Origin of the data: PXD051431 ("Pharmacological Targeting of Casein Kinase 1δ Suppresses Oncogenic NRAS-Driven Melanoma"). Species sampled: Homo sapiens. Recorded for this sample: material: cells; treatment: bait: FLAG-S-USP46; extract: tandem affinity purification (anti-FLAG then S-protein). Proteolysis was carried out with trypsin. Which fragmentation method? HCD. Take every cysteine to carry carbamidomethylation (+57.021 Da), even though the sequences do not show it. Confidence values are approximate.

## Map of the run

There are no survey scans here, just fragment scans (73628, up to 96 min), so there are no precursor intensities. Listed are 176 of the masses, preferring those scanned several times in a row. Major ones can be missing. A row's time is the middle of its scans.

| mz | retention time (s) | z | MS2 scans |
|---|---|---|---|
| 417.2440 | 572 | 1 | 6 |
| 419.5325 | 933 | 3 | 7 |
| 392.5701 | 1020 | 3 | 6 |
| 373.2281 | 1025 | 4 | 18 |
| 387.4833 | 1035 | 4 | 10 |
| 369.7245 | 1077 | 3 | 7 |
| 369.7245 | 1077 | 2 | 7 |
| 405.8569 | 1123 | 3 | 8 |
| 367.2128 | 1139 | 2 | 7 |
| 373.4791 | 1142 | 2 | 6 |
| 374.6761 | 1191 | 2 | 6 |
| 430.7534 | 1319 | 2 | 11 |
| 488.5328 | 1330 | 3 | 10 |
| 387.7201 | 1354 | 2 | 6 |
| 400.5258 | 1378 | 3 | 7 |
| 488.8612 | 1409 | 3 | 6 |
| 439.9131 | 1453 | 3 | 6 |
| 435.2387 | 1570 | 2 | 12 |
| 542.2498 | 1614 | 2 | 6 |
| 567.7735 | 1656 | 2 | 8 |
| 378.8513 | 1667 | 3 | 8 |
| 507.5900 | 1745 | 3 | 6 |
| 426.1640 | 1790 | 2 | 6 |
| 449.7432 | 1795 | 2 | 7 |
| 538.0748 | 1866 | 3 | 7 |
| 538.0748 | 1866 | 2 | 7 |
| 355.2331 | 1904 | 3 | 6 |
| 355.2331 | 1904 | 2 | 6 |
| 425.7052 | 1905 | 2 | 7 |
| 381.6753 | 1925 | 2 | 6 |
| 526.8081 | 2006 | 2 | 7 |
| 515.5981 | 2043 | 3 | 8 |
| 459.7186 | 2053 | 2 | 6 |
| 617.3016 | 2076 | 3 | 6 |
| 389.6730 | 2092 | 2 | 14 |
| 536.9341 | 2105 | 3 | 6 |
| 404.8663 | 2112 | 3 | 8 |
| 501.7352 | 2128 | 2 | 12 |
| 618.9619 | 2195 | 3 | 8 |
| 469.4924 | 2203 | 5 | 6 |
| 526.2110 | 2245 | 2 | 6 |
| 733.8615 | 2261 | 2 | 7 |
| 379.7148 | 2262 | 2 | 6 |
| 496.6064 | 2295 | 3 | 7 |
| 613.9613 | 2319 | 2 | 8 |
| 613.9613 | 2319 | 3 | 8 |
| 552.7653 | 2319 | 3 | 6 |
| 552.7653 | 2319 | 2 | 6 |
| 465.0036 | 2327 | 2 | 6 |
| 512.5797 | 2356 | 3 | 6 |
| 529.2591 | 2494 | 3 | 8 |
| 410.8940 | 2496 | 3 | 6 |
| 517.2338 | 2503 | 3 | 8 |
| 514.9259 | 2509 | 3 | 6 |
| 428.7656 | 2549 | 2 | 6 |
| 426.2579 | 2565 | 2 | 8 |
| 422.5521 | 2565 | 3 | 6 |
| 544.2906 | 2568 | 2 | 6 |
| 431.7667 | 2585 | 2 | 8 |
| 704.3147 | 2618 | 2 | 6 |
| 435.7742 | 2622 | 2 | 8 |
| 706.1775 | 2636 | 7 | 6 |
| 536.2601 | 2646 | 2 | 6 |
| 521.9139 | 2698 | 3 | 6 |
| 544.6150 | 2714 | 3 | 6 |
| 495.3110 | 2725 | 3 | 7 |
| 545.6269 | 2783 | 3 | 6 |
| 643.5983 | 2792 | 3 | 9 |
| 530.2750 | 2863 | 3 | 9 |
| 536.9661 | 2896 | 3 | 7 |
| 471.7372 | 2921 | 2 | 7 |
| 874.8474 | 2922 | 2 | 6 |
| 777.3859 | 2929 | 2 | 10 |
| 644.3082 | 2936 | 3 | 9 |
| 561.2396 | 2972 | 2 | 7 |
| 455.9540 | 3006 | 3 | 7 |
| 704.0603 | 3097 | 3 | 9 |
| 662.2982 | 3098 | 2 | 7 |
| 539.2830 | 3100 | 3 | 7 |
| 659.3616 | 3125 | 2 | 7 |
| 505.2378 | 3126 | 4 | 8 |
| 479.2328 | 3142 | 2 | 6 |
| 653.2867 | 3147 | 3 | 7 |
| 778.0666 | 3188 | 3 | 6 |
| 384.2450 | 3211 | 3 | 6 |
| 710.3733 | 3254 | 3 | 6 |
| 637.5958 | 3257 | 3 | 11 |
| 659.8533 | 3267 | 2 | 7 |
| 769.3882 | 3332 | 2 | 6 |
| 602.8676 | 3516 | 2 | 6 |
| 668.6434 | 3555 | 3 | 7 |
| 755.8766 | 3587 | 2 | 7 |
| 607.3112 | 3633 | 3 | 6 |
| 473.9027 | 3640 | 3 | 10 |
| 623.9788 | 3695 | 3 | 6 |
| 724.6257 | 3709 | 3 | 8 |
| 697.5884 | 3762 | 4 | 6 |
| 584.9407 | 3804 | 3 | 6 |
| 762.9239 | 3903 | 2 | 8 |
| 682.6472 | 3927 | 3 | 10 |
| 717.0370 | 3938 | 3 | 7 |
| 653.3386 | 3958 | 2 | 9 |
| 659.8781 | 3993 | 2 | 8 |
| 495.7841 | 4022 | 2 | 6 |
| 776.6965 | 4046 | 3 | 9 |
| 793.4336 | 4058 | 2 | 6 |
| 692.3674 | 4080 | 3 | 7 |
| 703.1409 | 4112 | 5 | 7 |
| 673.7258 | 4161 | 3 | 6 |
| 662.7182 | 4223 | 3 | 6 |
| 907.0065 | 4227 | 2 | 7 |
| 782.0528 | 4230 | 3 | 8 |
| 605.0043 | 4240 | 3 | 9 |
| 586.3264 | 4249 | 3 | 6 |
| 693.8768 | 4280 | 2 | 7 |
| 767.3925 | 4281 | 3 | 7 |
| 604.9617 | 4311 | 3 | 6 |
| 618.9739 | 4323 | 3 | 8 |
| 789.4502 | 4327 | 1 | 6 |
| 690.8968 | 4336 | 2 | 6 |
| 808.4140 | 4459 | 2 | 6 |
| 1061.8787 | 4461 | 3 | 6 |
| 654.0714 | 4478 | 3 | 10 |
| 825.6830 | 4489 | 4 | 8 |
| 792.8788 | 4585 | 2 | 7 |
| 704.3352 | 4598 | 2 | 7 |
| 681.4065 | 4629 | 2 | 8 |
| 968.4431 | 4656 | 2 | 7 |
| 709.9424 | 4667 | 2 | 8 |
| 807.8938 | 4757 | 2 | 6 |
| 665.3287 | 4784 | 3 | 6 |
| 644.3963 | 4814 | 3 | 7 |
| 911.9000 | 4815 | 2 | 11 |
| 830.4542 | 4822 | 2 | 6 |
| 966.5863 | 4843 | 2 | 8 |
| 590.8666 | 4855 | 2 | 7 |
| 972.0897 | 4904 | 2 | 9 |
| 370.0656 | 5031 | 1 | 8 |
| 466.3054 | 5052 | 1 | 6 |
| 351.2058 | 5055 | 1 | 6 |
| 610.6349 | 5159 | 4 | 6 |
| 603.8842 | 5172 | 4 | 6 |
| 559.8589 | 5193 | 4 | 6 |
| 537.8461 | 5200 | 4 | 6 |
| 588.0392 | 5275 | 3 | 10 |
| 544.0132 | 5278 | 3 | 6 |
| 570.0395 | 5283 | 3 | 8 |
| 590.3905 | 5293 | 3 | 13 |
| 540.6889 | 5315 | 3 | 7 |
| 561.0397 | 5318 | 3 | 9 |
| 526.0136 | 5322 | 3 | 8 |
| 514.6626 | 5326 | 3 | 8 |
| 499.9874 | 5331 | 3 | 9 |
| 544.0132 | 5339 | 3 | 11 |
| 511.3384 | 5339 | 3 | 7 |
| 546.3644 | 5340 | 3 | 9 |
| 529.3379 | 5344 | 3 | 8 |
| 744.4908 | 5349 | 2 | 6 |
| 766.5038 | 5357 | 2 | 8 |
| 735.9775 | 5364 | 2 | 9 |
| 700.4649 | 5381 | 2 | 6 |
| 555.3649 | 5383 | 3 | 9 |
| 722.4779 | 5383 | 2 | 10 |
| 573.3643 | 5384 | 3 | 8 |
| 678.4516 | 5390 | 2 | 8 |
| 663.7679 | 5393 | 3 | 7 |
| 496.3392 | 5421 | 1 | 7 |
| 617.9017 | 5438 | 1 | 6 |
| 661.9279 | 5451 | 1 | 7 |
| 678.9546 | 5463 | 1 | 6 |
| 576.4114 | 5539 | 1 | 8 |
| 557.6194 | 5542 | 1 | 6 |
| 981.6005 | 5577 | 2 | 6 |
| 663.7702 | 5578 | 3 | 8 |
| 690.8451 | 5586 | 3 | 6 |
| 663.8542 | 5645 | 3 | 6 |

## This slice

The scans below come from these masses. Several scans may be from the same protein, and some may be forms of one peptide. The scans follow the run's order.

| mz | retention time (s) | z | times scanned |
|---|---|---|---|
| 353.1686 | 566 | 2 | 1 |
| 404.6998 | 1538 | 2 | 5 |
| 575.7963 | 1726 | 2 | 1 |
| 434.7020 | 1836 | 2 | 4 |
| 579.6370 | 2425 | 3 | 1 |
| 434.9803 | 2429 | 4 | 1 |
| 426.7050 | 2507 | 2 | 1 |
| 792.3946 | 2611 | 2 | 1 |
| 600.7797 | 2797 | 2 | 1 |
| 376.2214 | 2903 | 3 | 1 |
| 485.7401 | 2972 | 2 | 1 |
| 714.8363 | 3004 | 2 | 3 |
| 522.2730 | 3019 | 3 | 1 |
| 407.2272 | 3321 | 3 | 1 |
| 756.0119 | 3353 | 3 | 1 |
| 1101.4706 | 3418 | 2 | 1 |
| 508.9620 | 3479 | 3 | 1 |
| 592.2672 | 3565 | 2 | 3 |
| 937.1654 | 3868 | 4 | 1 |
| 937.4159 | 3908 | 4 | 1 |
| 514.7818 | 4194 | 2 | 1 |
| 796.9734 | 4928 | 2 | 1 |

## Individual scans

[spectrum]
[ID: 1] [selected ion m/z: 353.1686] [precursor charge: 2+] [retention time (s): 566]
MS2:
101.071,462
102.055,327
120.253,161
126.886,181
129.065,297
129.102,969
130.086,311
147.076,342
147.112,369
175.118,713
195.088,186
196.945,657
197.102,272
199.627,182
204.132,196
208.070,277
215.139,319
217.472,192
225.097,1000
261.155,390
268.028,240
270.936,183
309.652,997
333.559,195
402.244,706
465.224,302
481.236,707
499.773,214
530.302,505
Fragment assignments: 147.112 y1 +K; 204.132 y2 +G; 261.155 y3 +G; 481.236 y5 +GY; 309.652 y6^2 +H; 225.097 b2 +SH; 129.102 y1-18; 130.086 y1-17; 197.102 a2
Matches:
1) SHGYGGK	0.99
Protein: Src substrate cortactin (CTTN, Q14247)

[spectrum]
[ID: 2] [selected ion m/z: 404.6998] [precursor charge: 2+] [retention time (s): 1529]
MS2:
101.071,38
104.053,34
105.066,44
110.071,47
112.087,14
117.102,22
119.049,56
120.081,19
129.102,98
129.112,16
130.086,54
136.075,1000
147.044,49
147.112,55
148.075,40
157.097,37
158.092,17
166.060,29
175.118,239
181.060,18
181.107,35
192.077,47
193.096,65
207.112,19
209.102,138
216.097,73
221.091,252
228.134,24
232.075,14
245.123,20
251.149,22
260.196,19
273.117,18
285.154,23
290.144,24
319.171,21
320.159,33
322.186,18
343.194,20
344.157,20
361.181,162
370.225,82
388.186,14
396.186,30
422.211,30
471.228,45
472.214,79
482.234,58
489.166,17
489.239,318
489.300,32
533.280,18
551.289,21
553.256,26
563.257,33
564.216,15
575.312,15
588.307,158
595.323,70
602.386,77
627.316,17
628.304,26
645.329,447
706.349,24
Fragment assignments: 175.118 y1 +R; 290.144 y2 +D; 361.181 y3 +A; 489.239 y4 +Q; 245.123 y4^2; 588.307 y5 +V; 645.329 y6 +G; 221.091 b2 +YG; 320.159 b3 +V; 158.092 y1-17; 273.117 y2-17; 344.157 y3-17; 471.228 y4-18; 472.214 y4-17; 627.316 y6-18; 628.304 y6-17; 193.096 a2; 396.186 parent-17^2; 129.102 int(GV-28); 157.097 int(GV); 228.134 int(VQ); 285.154 int(GVQ); 101.071 immonium Q; 112.087 immonium R-17; 129.112 immonium R; 136.075 immonium Y
Matches:
1) YGVQADR	0.99
Protein: Src substrate cortactin (CTTN, Q14247)

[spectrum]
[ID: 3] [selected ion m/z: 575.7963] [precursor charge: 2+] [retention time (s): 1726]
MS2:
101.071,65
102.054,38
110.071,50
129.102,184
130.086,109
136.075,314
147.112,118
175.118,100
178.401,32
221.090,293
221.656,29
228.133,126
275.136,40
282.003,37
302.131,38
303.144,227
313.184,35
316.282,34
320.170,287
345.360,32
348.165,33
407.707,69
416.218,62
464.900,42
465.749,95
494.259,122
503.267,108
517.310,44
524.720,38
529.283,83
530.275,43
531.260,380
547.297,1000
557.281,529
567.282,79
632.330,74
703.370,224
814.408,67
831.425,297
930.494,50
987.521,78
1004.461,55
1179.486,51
Against scan 2, this peptide measures about 342.19 Da heavier. The peaks in common include scan 2's b2. Shifted by that mass, divided by the ion's charge: scan 2's y1 to 517.310 (y4 here), y2 to 632.330 (y5 here), y3 to 703.370 (y6 here), y4 to 831.425 (y7 here), y4^2 to 416.218 (y7^2 here).
Fragment assignments: 147.112 y1 +K; 517.310 y4 +RVD; 632.330 y5 +D; 703.370 y6 +A; 831.425 y7 +Q; 416.218 y7^2; 930.494 y8 +V; 465.749 y8^2; 987.521 y9 +G; 494.259 y9^2; 221.090 b2 +YG; 1004.461 b9; 129.102 y1-18; 130.086 y1-17; 814.408 y7-17; 407.707 y7-17^2; 567.282 parent-17^2; 101.071 immonium Q; 136.075 immonium Y
Matches:
1) YGVQADRVDK	0.99
Protein: Src substrate cortactin (CTTN, Q14247)

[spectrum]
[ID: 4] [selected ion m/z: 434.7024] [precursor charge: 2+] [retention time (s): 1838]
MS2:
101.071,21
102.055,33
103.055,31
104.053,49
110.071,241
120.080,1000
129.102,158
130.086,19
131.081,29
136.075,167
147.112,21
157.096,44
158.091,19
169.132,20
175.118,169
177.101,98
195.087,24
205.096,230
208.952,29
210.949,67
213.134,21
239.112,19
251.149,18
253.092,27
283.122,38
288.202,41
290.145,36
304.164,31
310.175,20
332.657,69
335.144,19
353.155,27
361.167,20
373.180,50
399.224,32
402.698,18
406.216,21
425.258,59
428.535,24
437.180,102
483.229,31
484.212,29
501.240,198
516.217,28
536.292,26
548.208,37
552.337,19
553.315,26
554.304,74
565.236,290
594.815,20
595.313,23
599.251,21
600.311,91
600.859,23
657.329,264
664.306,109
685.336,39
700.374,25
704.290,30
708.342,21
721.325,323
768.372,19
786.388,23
Fragment assignments: 175.118 y1 +R; 290.145 y2 +D; 437.180 y3 +M(+15.99); 565.236 y4 +Q; 283.122 y4^2; 664.306 y5 +V; 332.657 y5^2; 721.325 y6 +G; 361.167 y6^2; 205.096 b2 +FG; 304.164 b3 +V; 158.091 y1-17; 373.180 y3-64; 501.240 y4-64; 548.208 y4-17; 600.311 y5-64; 657.329 y6-64; 177.101 a2; 129.102 int(GV-28); 157.096 int(GV); 101.071 immonium Q; 104.053 immonium M; 120.080 immonium F
Matches:
1) FGVQM(+15.99)DR	0.99
Protein: Src substrate cortactin (CTTN, Q14247)

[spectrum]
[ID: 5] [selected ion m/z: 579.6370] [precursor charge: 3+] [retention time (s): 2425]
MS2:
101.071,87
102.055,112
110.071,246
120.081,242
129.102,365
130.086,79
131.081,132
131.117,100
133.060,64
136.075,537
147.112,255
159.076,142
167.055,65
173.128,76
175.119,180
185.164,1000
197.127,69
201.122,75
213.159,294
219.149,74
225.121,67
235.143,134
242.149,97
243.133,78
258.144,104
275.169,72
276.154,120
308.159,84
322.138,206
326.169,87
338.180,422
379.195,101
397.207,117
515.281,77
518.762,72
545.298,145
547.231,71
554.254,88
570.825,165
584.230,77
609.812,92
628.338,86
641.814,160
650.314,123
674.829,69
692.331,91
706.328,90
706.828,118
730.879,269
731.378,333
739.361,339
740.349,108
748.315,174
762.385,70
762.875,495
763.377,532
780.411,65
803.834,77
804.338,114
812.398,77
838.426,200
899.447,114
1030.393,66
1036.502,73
Fragment assignments: 147.112 y1 +K; 276.154 y2 +E; 762.385 y7; 899.447 y8 +H; 1036.502 y9 +H; 518.762 y9^2; 641.814 y11^2 +M(+15.99)V; 706.328 y12^2 +E; 762.875 y13^2 +L; 812.398 y14^2 +V; 213.159 b2 +LV; 674.829 b12^2; 731.378 b13^2 +L; 129.102 y1-18; 130.086 y1-17; 258.144 y2-18; 609.812 y11-64^2; 730.879 y13-64^2; 780.411 y14-64^2; 185.164 a2; 102.055 immonium E; 110.071 immonium H; 706.828 y12^2 13C; 763.377 y13^2 13C
Matches:
1) LVLEM(+15.99)VHHNTASLEK	0.99
Protein: Tyrosine-protein kinase BAZ1B (BAZ1B, Q9UIG0)

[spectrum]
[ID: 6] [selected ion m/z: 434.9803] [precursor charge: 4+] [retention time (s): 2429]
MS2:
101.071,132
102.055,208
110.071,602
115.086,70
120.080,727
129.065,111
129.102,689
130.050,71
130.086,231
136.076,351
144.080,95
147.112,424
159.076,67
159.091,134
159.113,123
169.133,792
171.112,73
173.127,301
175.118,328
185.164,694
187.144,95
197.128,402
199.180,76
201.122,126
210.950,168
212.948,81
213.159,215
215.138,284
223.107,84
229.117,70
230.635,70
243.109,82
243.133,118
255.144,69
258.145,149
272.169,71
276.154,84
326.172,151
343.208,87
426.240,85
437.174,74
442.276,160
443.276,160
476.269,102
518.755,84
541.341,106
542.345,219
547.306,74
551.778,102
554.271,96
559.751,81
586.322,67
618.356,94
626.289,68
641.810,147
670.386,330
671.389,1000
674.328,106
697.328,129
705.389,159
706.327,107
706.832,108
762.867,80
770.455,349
The same neutral mass as scan 5, at another charge and at about the same time. Recurring here: scan 5's b2, y1, y2, y9^2, y11^2, y12^2 and y13^2.
Fragment assignments: 147.112 y1 +K; 276.154 y2 +E; 476.269 y4 +SL; 547.306 y5 +A; 518.755 y9^2; 641.810 y11^2 +M(+15.99)V; 706.327 y12^2 +E; 762.867 y13^2 +L; 213.159 b2 +LV; 129.102 y1-18; 130.086 y1-17; 258.145 y2-18; 674.328 y12-64^2; 697.328 y12-18^2; 185.164 a2; 102.055 immonium E; 110.071 immonium H; 706.832 y12^2 13C
Matches:
1) LVLEM(+15.99)VHHNTASLEK	0.99
Protein: Tyrosine-protein kinase BAZ1B (BAZ1B, Q9UIG0)

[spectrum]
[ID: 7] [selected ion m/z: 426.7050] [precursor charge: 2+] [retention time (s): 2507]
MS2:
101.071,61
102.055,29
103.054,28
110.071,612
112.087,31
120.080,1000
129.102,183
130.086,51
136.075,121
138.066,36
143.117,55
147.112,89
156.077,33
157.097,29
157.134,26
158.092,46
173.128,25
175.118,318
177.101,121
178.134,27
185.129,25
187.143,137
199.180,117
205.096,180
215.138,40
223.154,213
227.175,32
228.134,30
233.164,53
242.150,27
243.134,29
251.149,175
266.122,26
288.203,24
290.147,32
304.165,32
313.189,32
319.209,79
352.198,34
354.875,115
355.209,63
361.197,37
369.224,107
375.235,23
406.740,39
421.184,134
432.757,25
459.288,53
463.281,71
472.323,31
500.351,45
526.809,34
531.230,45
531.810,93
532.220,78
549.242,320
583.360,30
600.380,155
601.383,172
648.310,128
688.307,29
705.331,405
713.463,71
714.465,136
Relative to scan 4, this peptide measures about 15.99 Da lighter. Shared peaks include scan 4's b2, b3, y1 and y2. Shifted by that mass: scan 4's y3 to 421.184, y4 to 549.242, y5 to 648.310, y6 to 705.331.
Fragment assignments: 175.118 y1 +R; 290.147 y2 +D; 421.184 y3 +M; 549.242 y4 +Q; 648.310 y5 +V; 705.331 y6 +G; 205.096 b2 +FG; 304.165 b3 +V; 158.092 y1-17; 531.230 y4-18; 532.220 y4-17; 266.122 y4-18^2; 688.307 y6-17; 177.101 a2; 129.102 int(GV-28); 157.097 int(GV); 228.134 int(VQ); 101.071 immonium Q; 112.087 immonium R-17; 120.080 immonium F
Matches:
1) FGVQMDR	0.99
Protein: Src substrate cortactin (CTTN, Q14247)

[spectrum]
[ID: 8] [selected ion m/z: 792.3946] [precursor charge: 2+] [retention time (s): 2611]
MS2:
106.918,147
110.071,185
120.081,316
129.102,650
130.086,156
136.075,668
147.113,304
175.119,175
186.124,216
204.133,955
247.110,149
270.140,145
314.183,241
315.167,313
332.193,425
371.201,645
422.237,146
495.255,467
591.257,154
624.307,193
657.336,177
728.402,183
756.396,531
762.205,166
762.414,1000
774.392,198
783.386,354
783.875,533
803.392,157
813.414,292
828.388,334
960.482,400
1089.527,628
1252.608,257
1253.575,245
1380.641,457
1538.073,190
Fragment assignments: 147.113 y1 +K; 204.133 y2 +G; 332.193 y3 +Q; 495.255 y4 +Y; 624.307 y5 +E; 828.388 y7 +GF; 371.201 b3 +RVD; 657.336 b6 +QSA; 756.396 b7 +V; 813.414 b8 +G; 960.482 b9 +F; 1089.527 b10 +E; 1252.608 b11 +Y; 1380.641 b12 +Q; 129.102 y1-18; 130.086 y1-17; 186.124 y2-18; 314.183 y3-18; 315.167 y3-17; 728.402 a7; 783.386 parent-18^2; 783.875 parent-17^2; 120.081 immonium F; 136.075 immonium Y
Matches:
1) RVDQSAVGFEYQGK	0.99
Protein: Src substrate cortactin (CTTN, Q14247)

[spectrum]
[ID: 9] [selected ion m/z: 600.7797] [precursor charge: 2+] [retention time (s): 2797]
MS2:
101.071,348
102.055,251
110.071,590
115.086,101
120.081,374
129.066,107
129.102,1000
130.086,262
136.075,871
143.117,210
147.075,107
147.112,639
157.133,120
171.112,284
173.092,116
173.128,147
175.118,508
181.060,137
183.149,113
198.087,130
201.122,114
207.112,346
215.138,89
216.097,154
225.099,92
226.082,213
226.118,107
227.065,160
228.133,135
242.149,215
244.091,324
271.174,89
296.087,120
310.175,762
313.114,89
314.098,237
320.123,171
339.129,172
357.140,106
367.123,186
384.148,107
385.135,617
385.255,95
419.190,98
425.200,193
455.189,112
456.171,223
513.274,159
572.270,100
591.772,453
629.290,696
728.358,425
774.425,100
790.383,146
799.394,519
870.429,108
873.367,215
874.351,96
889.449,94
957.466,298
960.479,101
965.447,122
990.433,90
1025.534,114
Fragment assignments: 147.112 y1 +K; 310.175 y2 +Y; 425.200 y3 +D; 728.358 y6 +VGF; 799.394 y7 +A; 870.429 y8 +A; 957.466 y9 +S; 244.091 b2 +QD; 572.270 b6; 629.290 b7 +G; 129.102 y1-18; 130.086 y1-17; 226.082 b2-18; 227.065 b2-17; 313.114 b3-18; 314.098 b3-17; 384.148 b4-18; 385.135 b4-17; 455.189 b5-18; 456.171 b5-17; 873.367 b9-18; 874.351 b9-17; 101.071 a1; 216.097 a2; 591.772 parent-18^2; 143.117 int(AV-28); 171.112 int(AV); 228.133 int(AVG); 242.149 int(AAV); 320.123 int(GFD); 419.190 int(VGFD); 120.081 immonium F; 136.075 immonium Y
Matches:
1) QDSAAVGFDYK	0.99
Protein: Src substrate cortactin (CTTN, Q14247)

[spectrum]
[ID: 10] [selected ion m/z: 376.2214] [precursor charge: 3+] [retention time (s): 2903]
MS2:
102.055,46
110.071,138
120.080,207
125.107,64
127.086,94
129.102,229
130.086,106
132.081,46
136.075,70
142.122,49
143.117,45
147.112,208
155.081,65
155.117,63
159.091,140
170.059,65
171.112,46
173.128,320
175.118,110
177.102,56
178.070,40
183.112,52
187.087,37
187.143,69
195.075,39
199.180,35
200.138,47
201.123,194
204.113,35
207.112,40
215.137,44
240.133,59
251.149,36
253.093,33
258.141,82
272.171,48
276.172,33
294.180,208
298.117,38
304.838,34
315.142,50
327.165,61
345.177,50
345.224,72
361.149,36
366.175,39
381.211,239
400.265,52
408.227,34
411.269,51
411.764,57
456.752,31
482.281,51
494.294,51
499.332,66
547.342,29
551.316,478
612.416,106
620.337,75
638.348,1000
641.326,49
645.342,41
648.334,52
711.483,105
Fragment assignments: 175.118 y1 +R; 345.224 y3 +LG; 482.281 y4 +H; 645.342 y5 +Y; 408.227 y7^2 +GL; 456.752 y8^2 +P; 304.838 y8^3; 215.137 b2 +LT; 294.180 b3-18; 187.143 a2; 110.071 immonium H; 136.075 immonium Y
Matches:
1) LTPGLYHLGR	0.90
Protein: Transient receptor potential cation channel subfamily M member 4 (TRPM4, Q8TD43)

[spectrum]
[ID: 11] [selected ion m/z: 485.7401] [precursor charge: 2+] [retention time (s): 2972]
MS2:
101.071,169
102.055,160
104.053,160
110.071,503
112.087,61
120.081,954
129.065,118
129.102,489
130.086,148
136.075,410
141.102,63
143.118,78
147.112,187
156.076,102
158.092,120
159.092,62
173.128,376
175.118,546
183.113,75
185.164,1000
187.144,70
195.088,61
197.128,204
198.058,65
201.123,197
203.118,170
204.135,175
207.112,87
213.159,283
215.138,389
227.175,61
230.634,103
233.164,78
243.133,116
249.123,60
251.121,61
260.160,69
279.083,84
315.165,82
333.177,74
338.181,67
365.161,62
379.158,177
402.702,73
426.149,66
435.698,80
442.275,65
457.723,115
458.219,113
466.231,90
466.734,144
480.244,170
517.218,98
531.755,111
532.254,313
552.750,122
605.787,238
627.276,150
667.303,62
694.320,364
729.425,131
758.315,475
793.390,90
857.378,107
Fragment assignments: 147.112 y1 +K; 204.135 y2 +G; 333.177 y3 +E; 480.244 y4 +F; 627.276 y5 +M(+15.99); 758.315 y6 +M; 857.378 y7 +V; 213.159 b2 +LV; 129.102 y1-18; 130.086 y1-17; 315.165 y3-18; 694.320 y6-64; 793.390 y7-64; 185.164 a2; 426.149 int(MM(+15.99)F); 102.055 immonium E; 104.053 immonium M; 120.081 immonium F
Matches:
1) LVMM(+15.99)FEGK	0.95
Protein: Allograft inflammatory factor 1-like (AIF1L, Q9BQI0)

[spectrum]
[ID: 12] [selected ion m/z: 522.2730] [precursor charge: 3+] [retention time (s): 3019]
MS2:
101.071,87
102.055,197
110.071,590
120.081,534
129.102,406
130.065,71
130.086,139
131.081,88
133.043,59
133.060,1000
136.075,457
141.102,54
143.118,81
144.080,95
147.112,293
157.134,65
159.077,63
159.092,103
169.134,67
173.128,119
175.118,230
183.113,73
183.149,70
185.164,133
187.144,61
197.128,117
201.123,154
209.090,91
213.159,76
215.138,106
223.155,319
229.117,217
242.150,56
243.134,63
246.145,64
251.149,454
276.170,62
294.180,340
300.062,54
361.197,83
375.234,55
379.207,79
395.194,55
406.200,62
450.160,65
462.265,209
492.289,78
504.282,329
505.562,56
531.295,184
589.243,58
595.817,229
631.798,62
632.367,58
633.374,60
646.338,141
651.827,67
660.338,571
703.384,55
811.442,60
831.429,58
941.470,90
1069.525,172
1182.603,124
Fragment assignments: 133.060 y1 +N; 246.145 y2 +L; 251.149 b2 +HL; 379.207 b3 +Q; 492.289 b4 +L; 531.295 b9^2; 595.817 b10^2 +E; 660.338 b11^2 +E; 229.117 y2-17; 361.197 b3-18; 651.827 b11-17^2; 223.155 a2; 101.071 immonium Q; 102.055 immonium E; 110.071 immonium H
Matches:
1) HLQLAIRNDEELN	0.99
Protein: Histone H2A type 1-D (H2AC7, P20671) (or a close relative)

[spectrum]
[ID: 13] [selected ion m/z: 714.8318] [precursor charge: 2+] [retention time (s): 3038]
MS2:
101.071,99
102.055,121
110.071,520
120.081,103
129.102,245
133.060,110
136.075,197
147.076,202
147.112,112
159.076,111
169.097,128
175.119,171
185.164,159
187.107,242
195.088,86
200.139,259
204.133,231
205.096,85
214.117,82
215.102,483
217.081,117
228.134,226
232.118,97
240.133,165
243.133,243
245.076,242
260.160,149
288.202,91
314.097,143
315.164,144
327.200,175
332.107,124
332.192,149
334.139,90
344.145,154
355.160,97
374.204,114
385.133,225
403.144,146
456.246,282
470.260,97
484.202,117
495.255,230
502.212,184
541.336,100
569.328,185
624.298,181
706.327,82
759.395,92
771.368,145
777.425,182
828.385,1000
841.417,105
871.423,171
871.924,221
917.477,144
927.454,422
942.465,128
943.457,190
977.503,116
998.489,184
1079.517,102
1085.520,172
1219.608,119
Relative to scan 8, the neutral mass is about 155.13 Da lighter. The peaks in common include scan 8's y1, y2, y3, y4, y5 and y7. Moved by the same mass: scan 8's b6 to 502.212 (b5 here).
Fragment assignments: 147.112 y1 +K; 204.133 y2 +G; 332.192 y3 +Q; 495.255 y4 +Y; 624.298 y5 +E; 771.368 y6 +F; 828.385 y7 +G; 927.454 y8 +V; 998.489 y9 +A; 1085.520 y10 +S; 215.102 b2 +VD; 344.145 b3 +Q(+0.98); 502.212 b5 +SA; 129.102 y1-18; 315.164 y3-17; 484.202 b5-18; 187.107 a2; 706.327 parent-17^2; 228.134 int(AVG); 314.097 int(DQ(+0.98)S-18); 332.107 int(DQ(+0.98)S); 334.139 int(GFE); 403.144 int(DQ(+0.98)SA); 101.071 immonium Q; 102.055 immonium E; 120.081 immonium F; 136.075 immonium Y
Matches:
1) VDQ(+0.98)SAVGFEYQGK	0.99
Protein: Src substrate cortactin (CTTN, Q14247)

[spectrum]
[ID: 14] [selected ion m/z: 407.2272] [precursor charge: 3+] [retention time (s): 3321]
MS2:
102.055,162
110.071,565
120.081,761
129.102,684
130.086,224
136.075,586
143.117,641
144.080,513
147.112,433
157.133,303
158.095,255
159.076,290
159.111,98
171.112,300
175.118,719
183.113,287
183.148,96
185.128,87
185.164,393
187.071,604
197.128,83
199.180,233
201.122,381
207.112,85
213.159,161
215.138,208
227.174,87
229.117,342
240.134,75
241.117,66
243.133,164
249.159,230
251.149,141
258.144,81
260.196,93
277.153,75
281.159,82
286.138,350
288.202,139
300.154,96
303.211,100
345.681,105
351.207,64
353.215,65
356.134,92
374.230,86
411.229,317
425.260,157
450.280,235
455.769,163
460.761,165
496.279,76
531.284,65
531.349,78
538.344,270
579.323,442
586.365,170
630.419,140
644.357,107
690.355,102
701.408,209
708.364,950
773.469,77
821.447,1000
Fragment assignments: 175.118 y1 +R; 303.211 y2 +K; 450.280 y3 +F; 579.323 y4 +E; 708.364 y5 +E; 821.447 y6 +L; 411.229 y6^2; 460.761 y7^2 +V; 496.279 y8^2 +A; 229.117 b2 +LD; 300.154 b3 +A; 281.159 y4-18^2; 690.355 y5-18; 345.681 y5-18^2; 201.122 a2; 286.138 int(DAV); 102.055 immonium E; 120.081 immonium F
Matches:
1) LDAVLEEFKR	0.99
Protein: Metal transporter CNNM3 (CNNM3, Q8NE01)

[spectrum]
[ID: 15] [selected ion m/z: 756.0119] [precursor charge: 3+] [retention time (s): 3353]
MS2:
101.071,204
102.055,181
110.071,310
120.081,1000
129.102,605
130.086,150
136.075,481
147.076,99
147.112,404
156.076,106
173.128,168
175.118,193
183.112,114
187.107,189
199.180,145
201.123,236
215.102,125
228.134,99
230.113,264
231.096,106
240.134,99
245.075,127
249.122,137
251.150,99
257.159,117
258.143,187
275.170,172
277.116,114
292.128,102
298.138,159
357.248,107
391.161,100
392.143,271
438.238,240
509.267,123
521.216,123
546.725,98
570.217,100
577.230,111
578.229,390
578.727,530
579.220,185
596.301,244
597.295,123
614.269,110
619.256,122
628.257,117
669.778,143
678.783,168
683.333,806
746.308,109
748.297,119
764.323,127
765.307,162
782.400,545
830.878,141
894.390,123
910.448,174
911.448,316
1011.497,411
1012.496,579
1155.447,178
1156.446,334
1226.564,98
Fragment assignments: 147.112 y1 +K; 275.170 y2 +Q; 438.238 y3 +Y; 509.267 y4 +A; 596.301 y5 +S; 683.333 y6 +S; 782.400 y7 +V; 910.448 y8 +Q; 1011.497 y9 +T; 391.161 b3 +M(+15.99)DK; 577.230 b5 +N(+0.98)A; 765.307 b7 +ST; 521.216 b9^2 +FE; 1156.446 b10 +D; 578.727 b10^2; 628.257 b11^2 +V; 678.783 b12^2 +T; 129.102 y1-18; 130.086 y1-17; 257.159 y2-18; 258.143 y2-17; 570.217 b10-17^2; 619.256 b11-18^2; 669.778 b12-18^2; 173.128 int(VT-28); 183.112 int(VT-18); 187.107 int(VS); 201.123 int(VT); 215.102 int(DV); 228.134 int(QV); 230.113 int(TQ); 245.075 int(ED); 249.122 int(TF); 277.116 int(FE); 292.128 int(YQ); 392.143 int(FED); 101.071 immonium Q; 102.055 immonium E; 120.081 immonium F; 136.075 immonium Y
Matches:
1) M(+15.99)DKN(+0.98)ASTFEDVTQVSSAYQK	0.90
Protein: Src substrate cortactin (CTTN, Q14247)

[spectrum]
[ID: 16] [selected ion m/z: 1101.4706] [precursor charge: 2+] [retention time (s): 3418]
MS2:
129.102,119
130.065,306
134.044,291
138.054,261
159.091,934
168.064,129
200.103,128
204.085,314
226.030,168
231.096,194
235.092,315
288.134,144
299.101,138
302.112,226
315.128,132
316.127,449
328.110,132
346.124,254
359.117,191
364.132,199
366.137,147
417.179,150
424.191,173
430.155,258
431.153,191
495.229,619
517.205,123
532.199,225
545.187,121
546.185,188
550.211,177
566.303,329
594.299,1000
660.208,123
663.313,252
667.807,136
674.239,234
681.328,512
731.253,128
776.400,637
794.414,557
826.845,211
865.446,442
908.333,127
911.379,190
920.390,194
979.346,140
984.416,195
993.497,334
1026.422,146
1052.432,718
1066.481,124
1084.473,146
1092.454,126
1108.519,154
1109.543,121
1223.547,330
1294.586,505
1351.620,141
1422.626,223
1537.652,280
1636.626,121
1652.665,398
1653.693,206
Fragment assignments: 134.044 y1 +D; 235.092 y2 +T; 364.132 y3 +E; 550.211 y4 +W; 908.333 y8; 979.346 y9 +A; 424.191 b5; 495.229 b6 +A; 594.299 b7 +V; 681.328 b8 +S; 794.414 b9 +I; 865.446 b10 +A; 993.497 b11 +Q; 1108.519 b12 +D; 1223.547 b13 +D; 1294.586 b14 +A; 1351.620 b15 +G; 1422.626 b16 +A; 1537.652 b17 +D; 826.845 b18^2 +D; 984.416 b20^2 +WE; 346.124 y3-18; 532.199 y4-18; 663.313 b8-18; 776.400 b9-18; 667.807 b15-17^2; 911.379 b19-17^2; 1026.422 b21-17^2; 566.303 a7; 1092.454 parent-18^2; 200.103 int(AQ); 231.096 int(ET); 288.134 int(WE-28); 302.112 int(DW); 315.128 int(AQD); 316.127 int(WE); 359.117 int(QDD); 430.155 int(AQDD); 431.153 int(DWE); 159.091 immonium W
Matches:
1) ASAGHAVSIAQDDAGADDWETD	0.99
Protein: Src substrate cortactin (CTTN, Q14247)

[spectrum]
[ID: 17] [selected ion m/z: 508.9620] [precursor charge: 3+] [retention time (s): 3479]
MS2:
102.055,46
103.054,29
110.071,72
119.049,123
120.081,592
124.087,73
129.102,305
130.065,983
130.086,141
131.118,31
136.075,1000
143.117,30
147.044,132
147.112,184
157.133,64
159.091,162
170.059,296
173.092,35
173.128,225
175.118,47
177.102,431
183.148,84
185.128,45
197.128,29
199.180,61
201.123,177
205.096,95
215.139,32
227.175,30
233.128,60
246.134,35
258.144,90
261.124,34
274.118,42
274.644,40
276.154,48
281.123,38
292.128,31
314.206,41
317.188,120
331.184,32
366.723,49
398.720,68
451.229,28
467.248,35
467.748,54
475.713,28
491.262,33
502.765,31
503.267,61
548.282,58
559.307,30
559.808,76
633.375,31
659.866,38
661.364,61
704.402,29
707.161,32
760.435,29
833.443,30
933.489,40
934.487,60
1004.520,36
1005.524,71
Fragment assignments: 147.112 y1 +K; 197.128 b2 +VP; 491.262 b4 +FF; 548.282 b5 +G; 661.364 b6 +I; 129.102 y1-18; 130.086 y1-17; 704.402 y12-18^2; 633.375 a6; 120.081 immonium F; 136.075 immonium Y
Matches:
1) VPFFGIYLTNILK	0.45
Protein: Son of sevenless homolog 2 (SOS2, Q07890) (or a close relative), if the peptide is right

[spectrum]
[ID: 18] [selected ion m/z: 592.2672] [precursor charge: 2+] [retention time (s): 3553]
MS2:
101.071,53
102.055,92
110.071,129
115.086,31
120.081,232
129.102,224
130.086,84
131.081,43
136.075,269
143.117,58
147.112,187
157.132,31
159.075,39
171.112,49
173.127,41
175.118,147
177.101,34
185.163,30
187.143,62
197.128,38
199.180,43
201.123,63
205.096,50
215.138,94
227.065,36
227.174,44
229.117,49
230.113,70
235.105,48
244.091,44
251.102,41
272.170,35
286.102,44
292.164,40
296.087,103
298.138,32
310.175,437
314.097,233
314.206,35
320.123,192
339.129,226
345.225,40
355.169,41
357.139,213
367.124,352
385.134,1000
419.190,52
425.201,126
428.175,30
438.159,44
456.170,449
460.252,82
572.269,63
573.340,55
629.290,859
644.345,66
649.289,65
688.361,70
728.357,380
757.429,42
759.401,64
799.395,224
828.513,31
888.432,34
Relative to scan 9, the neutral mass is about 17.03 Da lighter. The peaks in common include that scan's y1, y2, y3, y6 and y7. Moved by the same mass: that scan's b2 to 227.065.
Fragment assignments: 147.112 y1 +K; 310.175 y2 +Y; 425.201 y3 +D; 572.269 y4 +F; 629.290 y5 +G; 728.357 y6 +V; 799.395 y7 +A; 227.065 b2 +(-17.03)-QD; 314.097 b3 +S; 385.134 b4 +A; 456.170 b5 +A; 129.102 y1-18; 130.086 y1-17; 292.164 y2-18; 296.087 b3-18; 367.124 b4-18; 438.159 b5-18; 286.102 a3; 357.139 a4; 428.175 a5; 131.081 int(SA-28); 143.117 int(AV-28); 159.075 int(SA); 171.112 int(AV); 177.101 int(GF-28); 205.096 int(GF); 230.113 int(SAA); 320.123 int(GFD); 419.190 int(VGFD); 101.071 immonium Q; 120.081 immonium F; 136.075 immonium Y
Matches:
1) (-17.03)-QDSAAVGFDYK	0.99
Protein: Src substrate cortactin (CTTN, Q14247)

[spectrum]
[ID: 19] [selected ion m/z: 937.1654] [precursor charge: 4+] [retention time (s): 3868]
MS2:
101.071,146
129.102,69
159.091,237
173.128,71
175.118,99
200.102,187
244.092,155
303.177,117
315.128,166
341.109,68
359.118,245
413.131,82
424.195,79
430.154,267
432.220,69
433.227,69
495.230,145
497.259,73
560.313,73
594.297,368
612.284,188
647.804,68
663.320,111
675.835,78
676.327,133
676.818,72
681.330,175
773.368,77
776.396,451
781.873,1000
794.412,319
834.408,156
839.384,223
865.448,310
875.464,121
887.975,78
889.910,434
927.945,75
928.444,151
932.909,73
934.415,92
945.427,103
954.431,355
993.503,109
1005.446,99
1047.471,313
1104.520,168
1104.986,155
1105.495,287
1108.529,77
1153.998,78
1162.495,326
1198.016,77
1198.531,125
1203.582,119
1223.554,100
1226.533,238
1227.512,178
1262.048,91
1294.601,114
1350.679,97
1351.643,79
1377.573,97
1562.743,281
Compared with scan 16, this peptide measures about 1543.71 Da heavier. Shared peaks include scan 16's b7, b8, b9, b10, b11, b12, b13 and b14.
Fragment assignments: 175.118 y1 +R; 303.177 y2 +Q; 432.220 y3 +E; 560.313 y4 +K; 776.396 y6 +SE; 875.464 y7 +V; 1104.520 y9 +ND; 1203.582 y10 +V; 1350.679 y11 +F; 675.835 y11^2; 1562.743 y13 +PD; 781.873 y13^2; 839.384 y14^2 +D; 889.910 y15^2 +T; 954.431 y16^2 +E; 1047.471 y17^2 +W; 1104.986 y18^2 +D; 1162.495 y19^2 +D; 1198.016 y20^2 +A; 1226.533 y21^2 +G; 1262.048 y22^2 +A; 424.195 b5; 495.230 b6 +A; 594.297 b7 +V; 681.330 b8 +S; 794.412 b9 +I; 865.448 b10 +A; 433.227 b10^2; 993.503 b11 +Q; 497.259 b11^2; 1108.529 b12 +D; 1223.554 b13 +D; 612.284 b13^2; 1294.601 b14 +A; 647.804 b14^2; 1105.495 b32^3; 773.368 y13-17^2; 945.427 y16-18^2; 1153.998 y19-17^2; 663.320 b8-18; 932.909 parent-17^4; 200.102 int(AQ); 244.092 int(QD); 315.128 int(AQD); 359.118 int(QDD); 430.154 int(AQDD); 101.071 immonium Q; 159.091 immonium W
Matches:
1) ASAGHAVSIAQDDAGADDWETDPDFVNDVSEKEQR	0.99
Protein: Src substrate cortactin (CTTN, Q14247)

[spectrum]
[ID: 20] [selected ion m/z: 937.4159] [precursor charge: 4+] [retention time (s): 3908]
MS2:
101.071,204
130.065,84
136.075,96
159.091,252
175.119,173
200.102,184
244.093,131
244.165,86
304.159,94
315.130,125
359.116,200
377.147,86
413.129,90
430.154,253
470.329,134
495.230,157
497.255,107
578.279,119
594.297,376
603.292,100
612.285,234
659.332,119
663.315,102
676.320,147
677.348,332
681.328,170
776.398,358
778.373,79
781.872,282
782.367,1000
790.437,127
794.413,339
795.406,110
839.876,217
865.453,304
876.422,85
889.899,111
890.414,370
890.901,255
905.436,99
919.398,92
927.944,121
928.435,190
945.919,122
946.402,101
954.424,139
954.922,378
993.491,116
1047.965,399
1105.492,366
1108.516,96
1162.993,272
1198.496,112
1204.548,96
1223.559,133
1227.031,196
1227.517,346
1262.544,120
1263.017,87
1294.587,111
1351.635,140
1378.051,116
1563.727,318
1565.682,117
Relative to scan 19, this peptide measures about 1.00 Da heavier. The peaks in common include scan 19's b10, b11^2, b12, b13, b13^2, b14, y1 and y6. Moved by the same mass, divided by the ion's charge: scan 19's y13 to 1563.727, y13^2 to 782.367, y14^2 to 839.876, y15^2 to 890.414, y16^2 to 954.922.
Fragment assignments: 175.119 y1 +R; 776.398 y6; 1105.492 y9 +N(+0.98)DV; 1563.727 y13; 782.367 y13^2; 839.876 y14^2 +D; 890.414 y15^2 +T; 954.922 y16^2 +E; 1047.965 y17^2 +W; 1162.993 y19^2 +DD; 1227.031 y21^2 +GA; 1262.544 y22^2 +A; 495.230 b6; 594.297 b7 +V; 681.328 b8 +S; 794.413 b9 +I; 865.453 b10 +A; 497.255 b11^2 +Q; 1108.516 b12 +D; 1223.559 b13 +D; 612.285 b13^2; 1294.587 b14 +A; 1351.635 b15 +G; 676.320 b15^2; 1198.496 b24^2; 945.919 y16-18^2; 946.402 y16-17^2; 663.315 b8-18; 1263.017 b25-18^2; 200.102 int(AQ); 244.093 int(QD); 315.130 int(AQD); 359.116 int(QDD); 430.154 int(AQDD); 101.071 immonium Q; 159.091 immonium W
Matches:
1) ASAGHAVSIAQDDAGADDWETDPDFVN(+0.98)DVSEKEQR	0.50
2) ASAGHAVSIAQDDAGADDWETDPDFVNDVSEKEQ(+0.98)R	0.45
Same sequence; the site is what is uncertain.
Protein: Src substrate cortactin (CTTN, Q14247)

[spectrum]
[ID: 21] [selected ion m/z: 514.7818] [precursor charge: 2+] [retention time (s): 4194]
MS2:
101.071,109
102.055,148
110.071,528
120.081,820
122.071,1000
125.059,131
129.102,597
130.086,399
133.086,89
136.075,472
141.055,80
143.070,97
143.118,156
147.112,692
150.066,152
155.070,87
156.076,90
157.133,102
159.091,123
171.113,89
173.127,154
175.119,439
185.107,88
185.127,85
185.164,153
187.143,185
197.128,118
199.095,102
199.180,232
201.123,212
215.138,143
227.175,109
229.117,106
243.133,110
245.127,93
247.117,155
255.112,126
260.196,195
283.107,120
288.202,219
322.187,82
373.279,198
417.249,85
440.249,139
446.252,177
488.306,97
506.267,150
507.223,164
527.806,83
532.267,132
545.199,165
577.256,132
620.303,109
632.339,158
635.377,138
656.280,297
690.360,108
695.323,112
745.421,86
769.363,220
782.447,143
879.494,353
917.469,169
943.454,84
Fragment assignments: 147.112 y1 +K; 260.196 y2 +L; 373.279 y3 +L; 488.306 y4 +N(+0.98); 243.133 b2 +EI; 656.280 b6; 769.363 b7 +L; 129.102 y1-18; 130.086 y1-17; 102.055 a1; 215.138 a2; 506.267 parent-17^2
Matches:
1) EINSPN(+0.98)LLK	0.95
Protein: Son of sevenless homolog 2 (SOS2, Q07890) (or a close relative)

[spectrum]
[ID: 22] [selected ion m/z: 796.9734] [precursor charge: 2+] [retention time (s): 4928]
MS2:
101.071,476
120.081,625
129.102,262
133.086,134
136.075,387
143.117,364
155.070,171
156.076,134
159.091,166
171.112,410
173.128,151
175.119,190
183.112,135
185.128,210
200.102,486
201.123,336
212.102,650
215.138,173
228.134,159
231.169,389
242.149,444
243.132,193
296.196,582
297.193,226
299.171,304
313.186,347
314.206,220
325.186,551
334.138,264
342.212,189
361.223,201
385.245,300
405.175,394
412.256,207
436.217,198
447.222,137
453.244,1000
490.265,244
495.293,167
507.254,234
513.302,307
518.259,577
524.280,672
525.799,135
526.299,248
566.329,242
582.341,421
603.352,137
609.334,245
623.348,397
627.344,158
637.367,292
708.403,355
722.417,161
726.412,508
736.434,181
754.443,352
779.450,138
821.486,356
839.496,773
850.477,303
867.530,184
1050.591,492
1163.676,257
Fragment assignments: 231.169 y2 +VL; 754.443 y7; 867.530 y8 +L; 201.123 b2 +VT; 314.206 b3 +I; 385.245 b4 +A; 513.302 b5 +Q; 627.344 b7 +GG; 726.412 b8 +V; 839.496 b9 +L; 1050.591 b11 +PN; 1163.676 b12 +I; 412.256 y4-18; 183.112 b2-18; 296.196 b3-18; 495.293 b5-18; 609.334 b7-18; 708.403 b8-18; 821.486 b9-18; 173.128 a2; 299.171 int(QAV); 313.186 int(IAQ); 325.186 int(LPN); 453.244 int(PNIQ); 524.280 int(PNIQA); 623.348 int(PNIQAV); 101.071 immonium Q
Matches:
1) VTIAQGGVLPNIQAVL	0.99
Protein: Histone H2A type 1-D (H2AC7, P20671) (or a close relative)

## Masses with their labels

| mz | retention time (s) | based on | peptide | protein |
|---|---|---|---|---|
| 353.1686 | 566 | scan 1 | SHGYGGK | CTTN |
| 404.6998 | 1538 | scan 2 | YGVQADR | CTTN |
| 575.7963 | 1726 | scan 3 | YGVQADRVDK | CTTN |
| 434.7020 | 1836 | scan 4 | FGVQM(+15.99)DR | CTTN |
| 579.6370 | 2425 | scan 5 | LVLEM(+15.99)VHHNTASLEK | BAZ1B |
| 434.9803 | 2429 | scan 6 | LVLEM(+15.99)VHHNTASLEK | BAZ1B |
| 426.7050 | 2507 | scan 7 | FGVQMDR | CTTN |
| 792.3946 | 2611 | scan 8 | RVDQSAVGFEYQGK | CTTN |
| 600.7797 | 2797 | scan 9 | QDSAAVGFDYK | CTTN |
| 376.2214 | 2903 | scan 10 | LTPGLYHLGR | TRPM4 |
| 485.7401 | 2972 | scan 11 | LVMM(+15.99)FEGK | AIF1L |
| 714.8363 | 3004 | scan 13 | VDQ(+0.98)SAVGFEYQGK | CTTN |
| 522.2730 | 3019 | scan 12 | HLQLAIRNDEELN | H2AC7 (or a close relative) |
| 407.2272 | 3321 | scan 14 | LDAVLEEFKR | CNNM3 |
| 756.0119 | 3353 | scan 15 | M(+15.99)DKN(+0.98)ASTFEDVTQVSSAYQK | CTTN |
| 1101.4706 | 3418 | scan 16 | ASAGHAVSIAQDDAGADDWETD | CTTN |
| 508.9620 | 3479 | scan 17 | VPFFGIYLTNILK (only a guess) | SOS2 (or a close relative), if the peptide is right |
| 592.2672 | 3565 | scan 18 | (-17.03)-QDSAAVGFDYK | CTTN |
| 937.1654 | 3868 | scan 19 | ASAGHAVSIAQDDAGADDWETDPDFVNDVSEKEQR | CTTN |
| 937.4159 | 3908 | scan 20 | ASAGHAVSIAQDDAGADDWETDPDFVN(+0.98)DVSEKEQR (site uncertain) | CTTN |
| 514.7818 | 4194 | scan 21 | EINSPN(+0.98)LLK | SOS2 (or a close relative) |
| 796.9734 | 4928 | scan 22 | VTIAQGGVLPNIQAVL | H2AC7 (or a close relative) |

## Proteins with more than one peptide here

- Scans 1, 2, 3, 4, 7, 8, 9, 13, 15, 16, 18, 19 and 20: 10 peptides of Src substrate cortactin (CTTN, Q14247). These scans cover residues 4-38, 81-87, 125-144, 162-171, 280-290 and 317-336 of its 550 residues.
- Scans 12 and 22: 2 peptides of Histone H2A type 1-D (H2AC7, P20671). These scans cover residues 83-95 and 101-116 of its 130 residues. Each could also come from a close relative.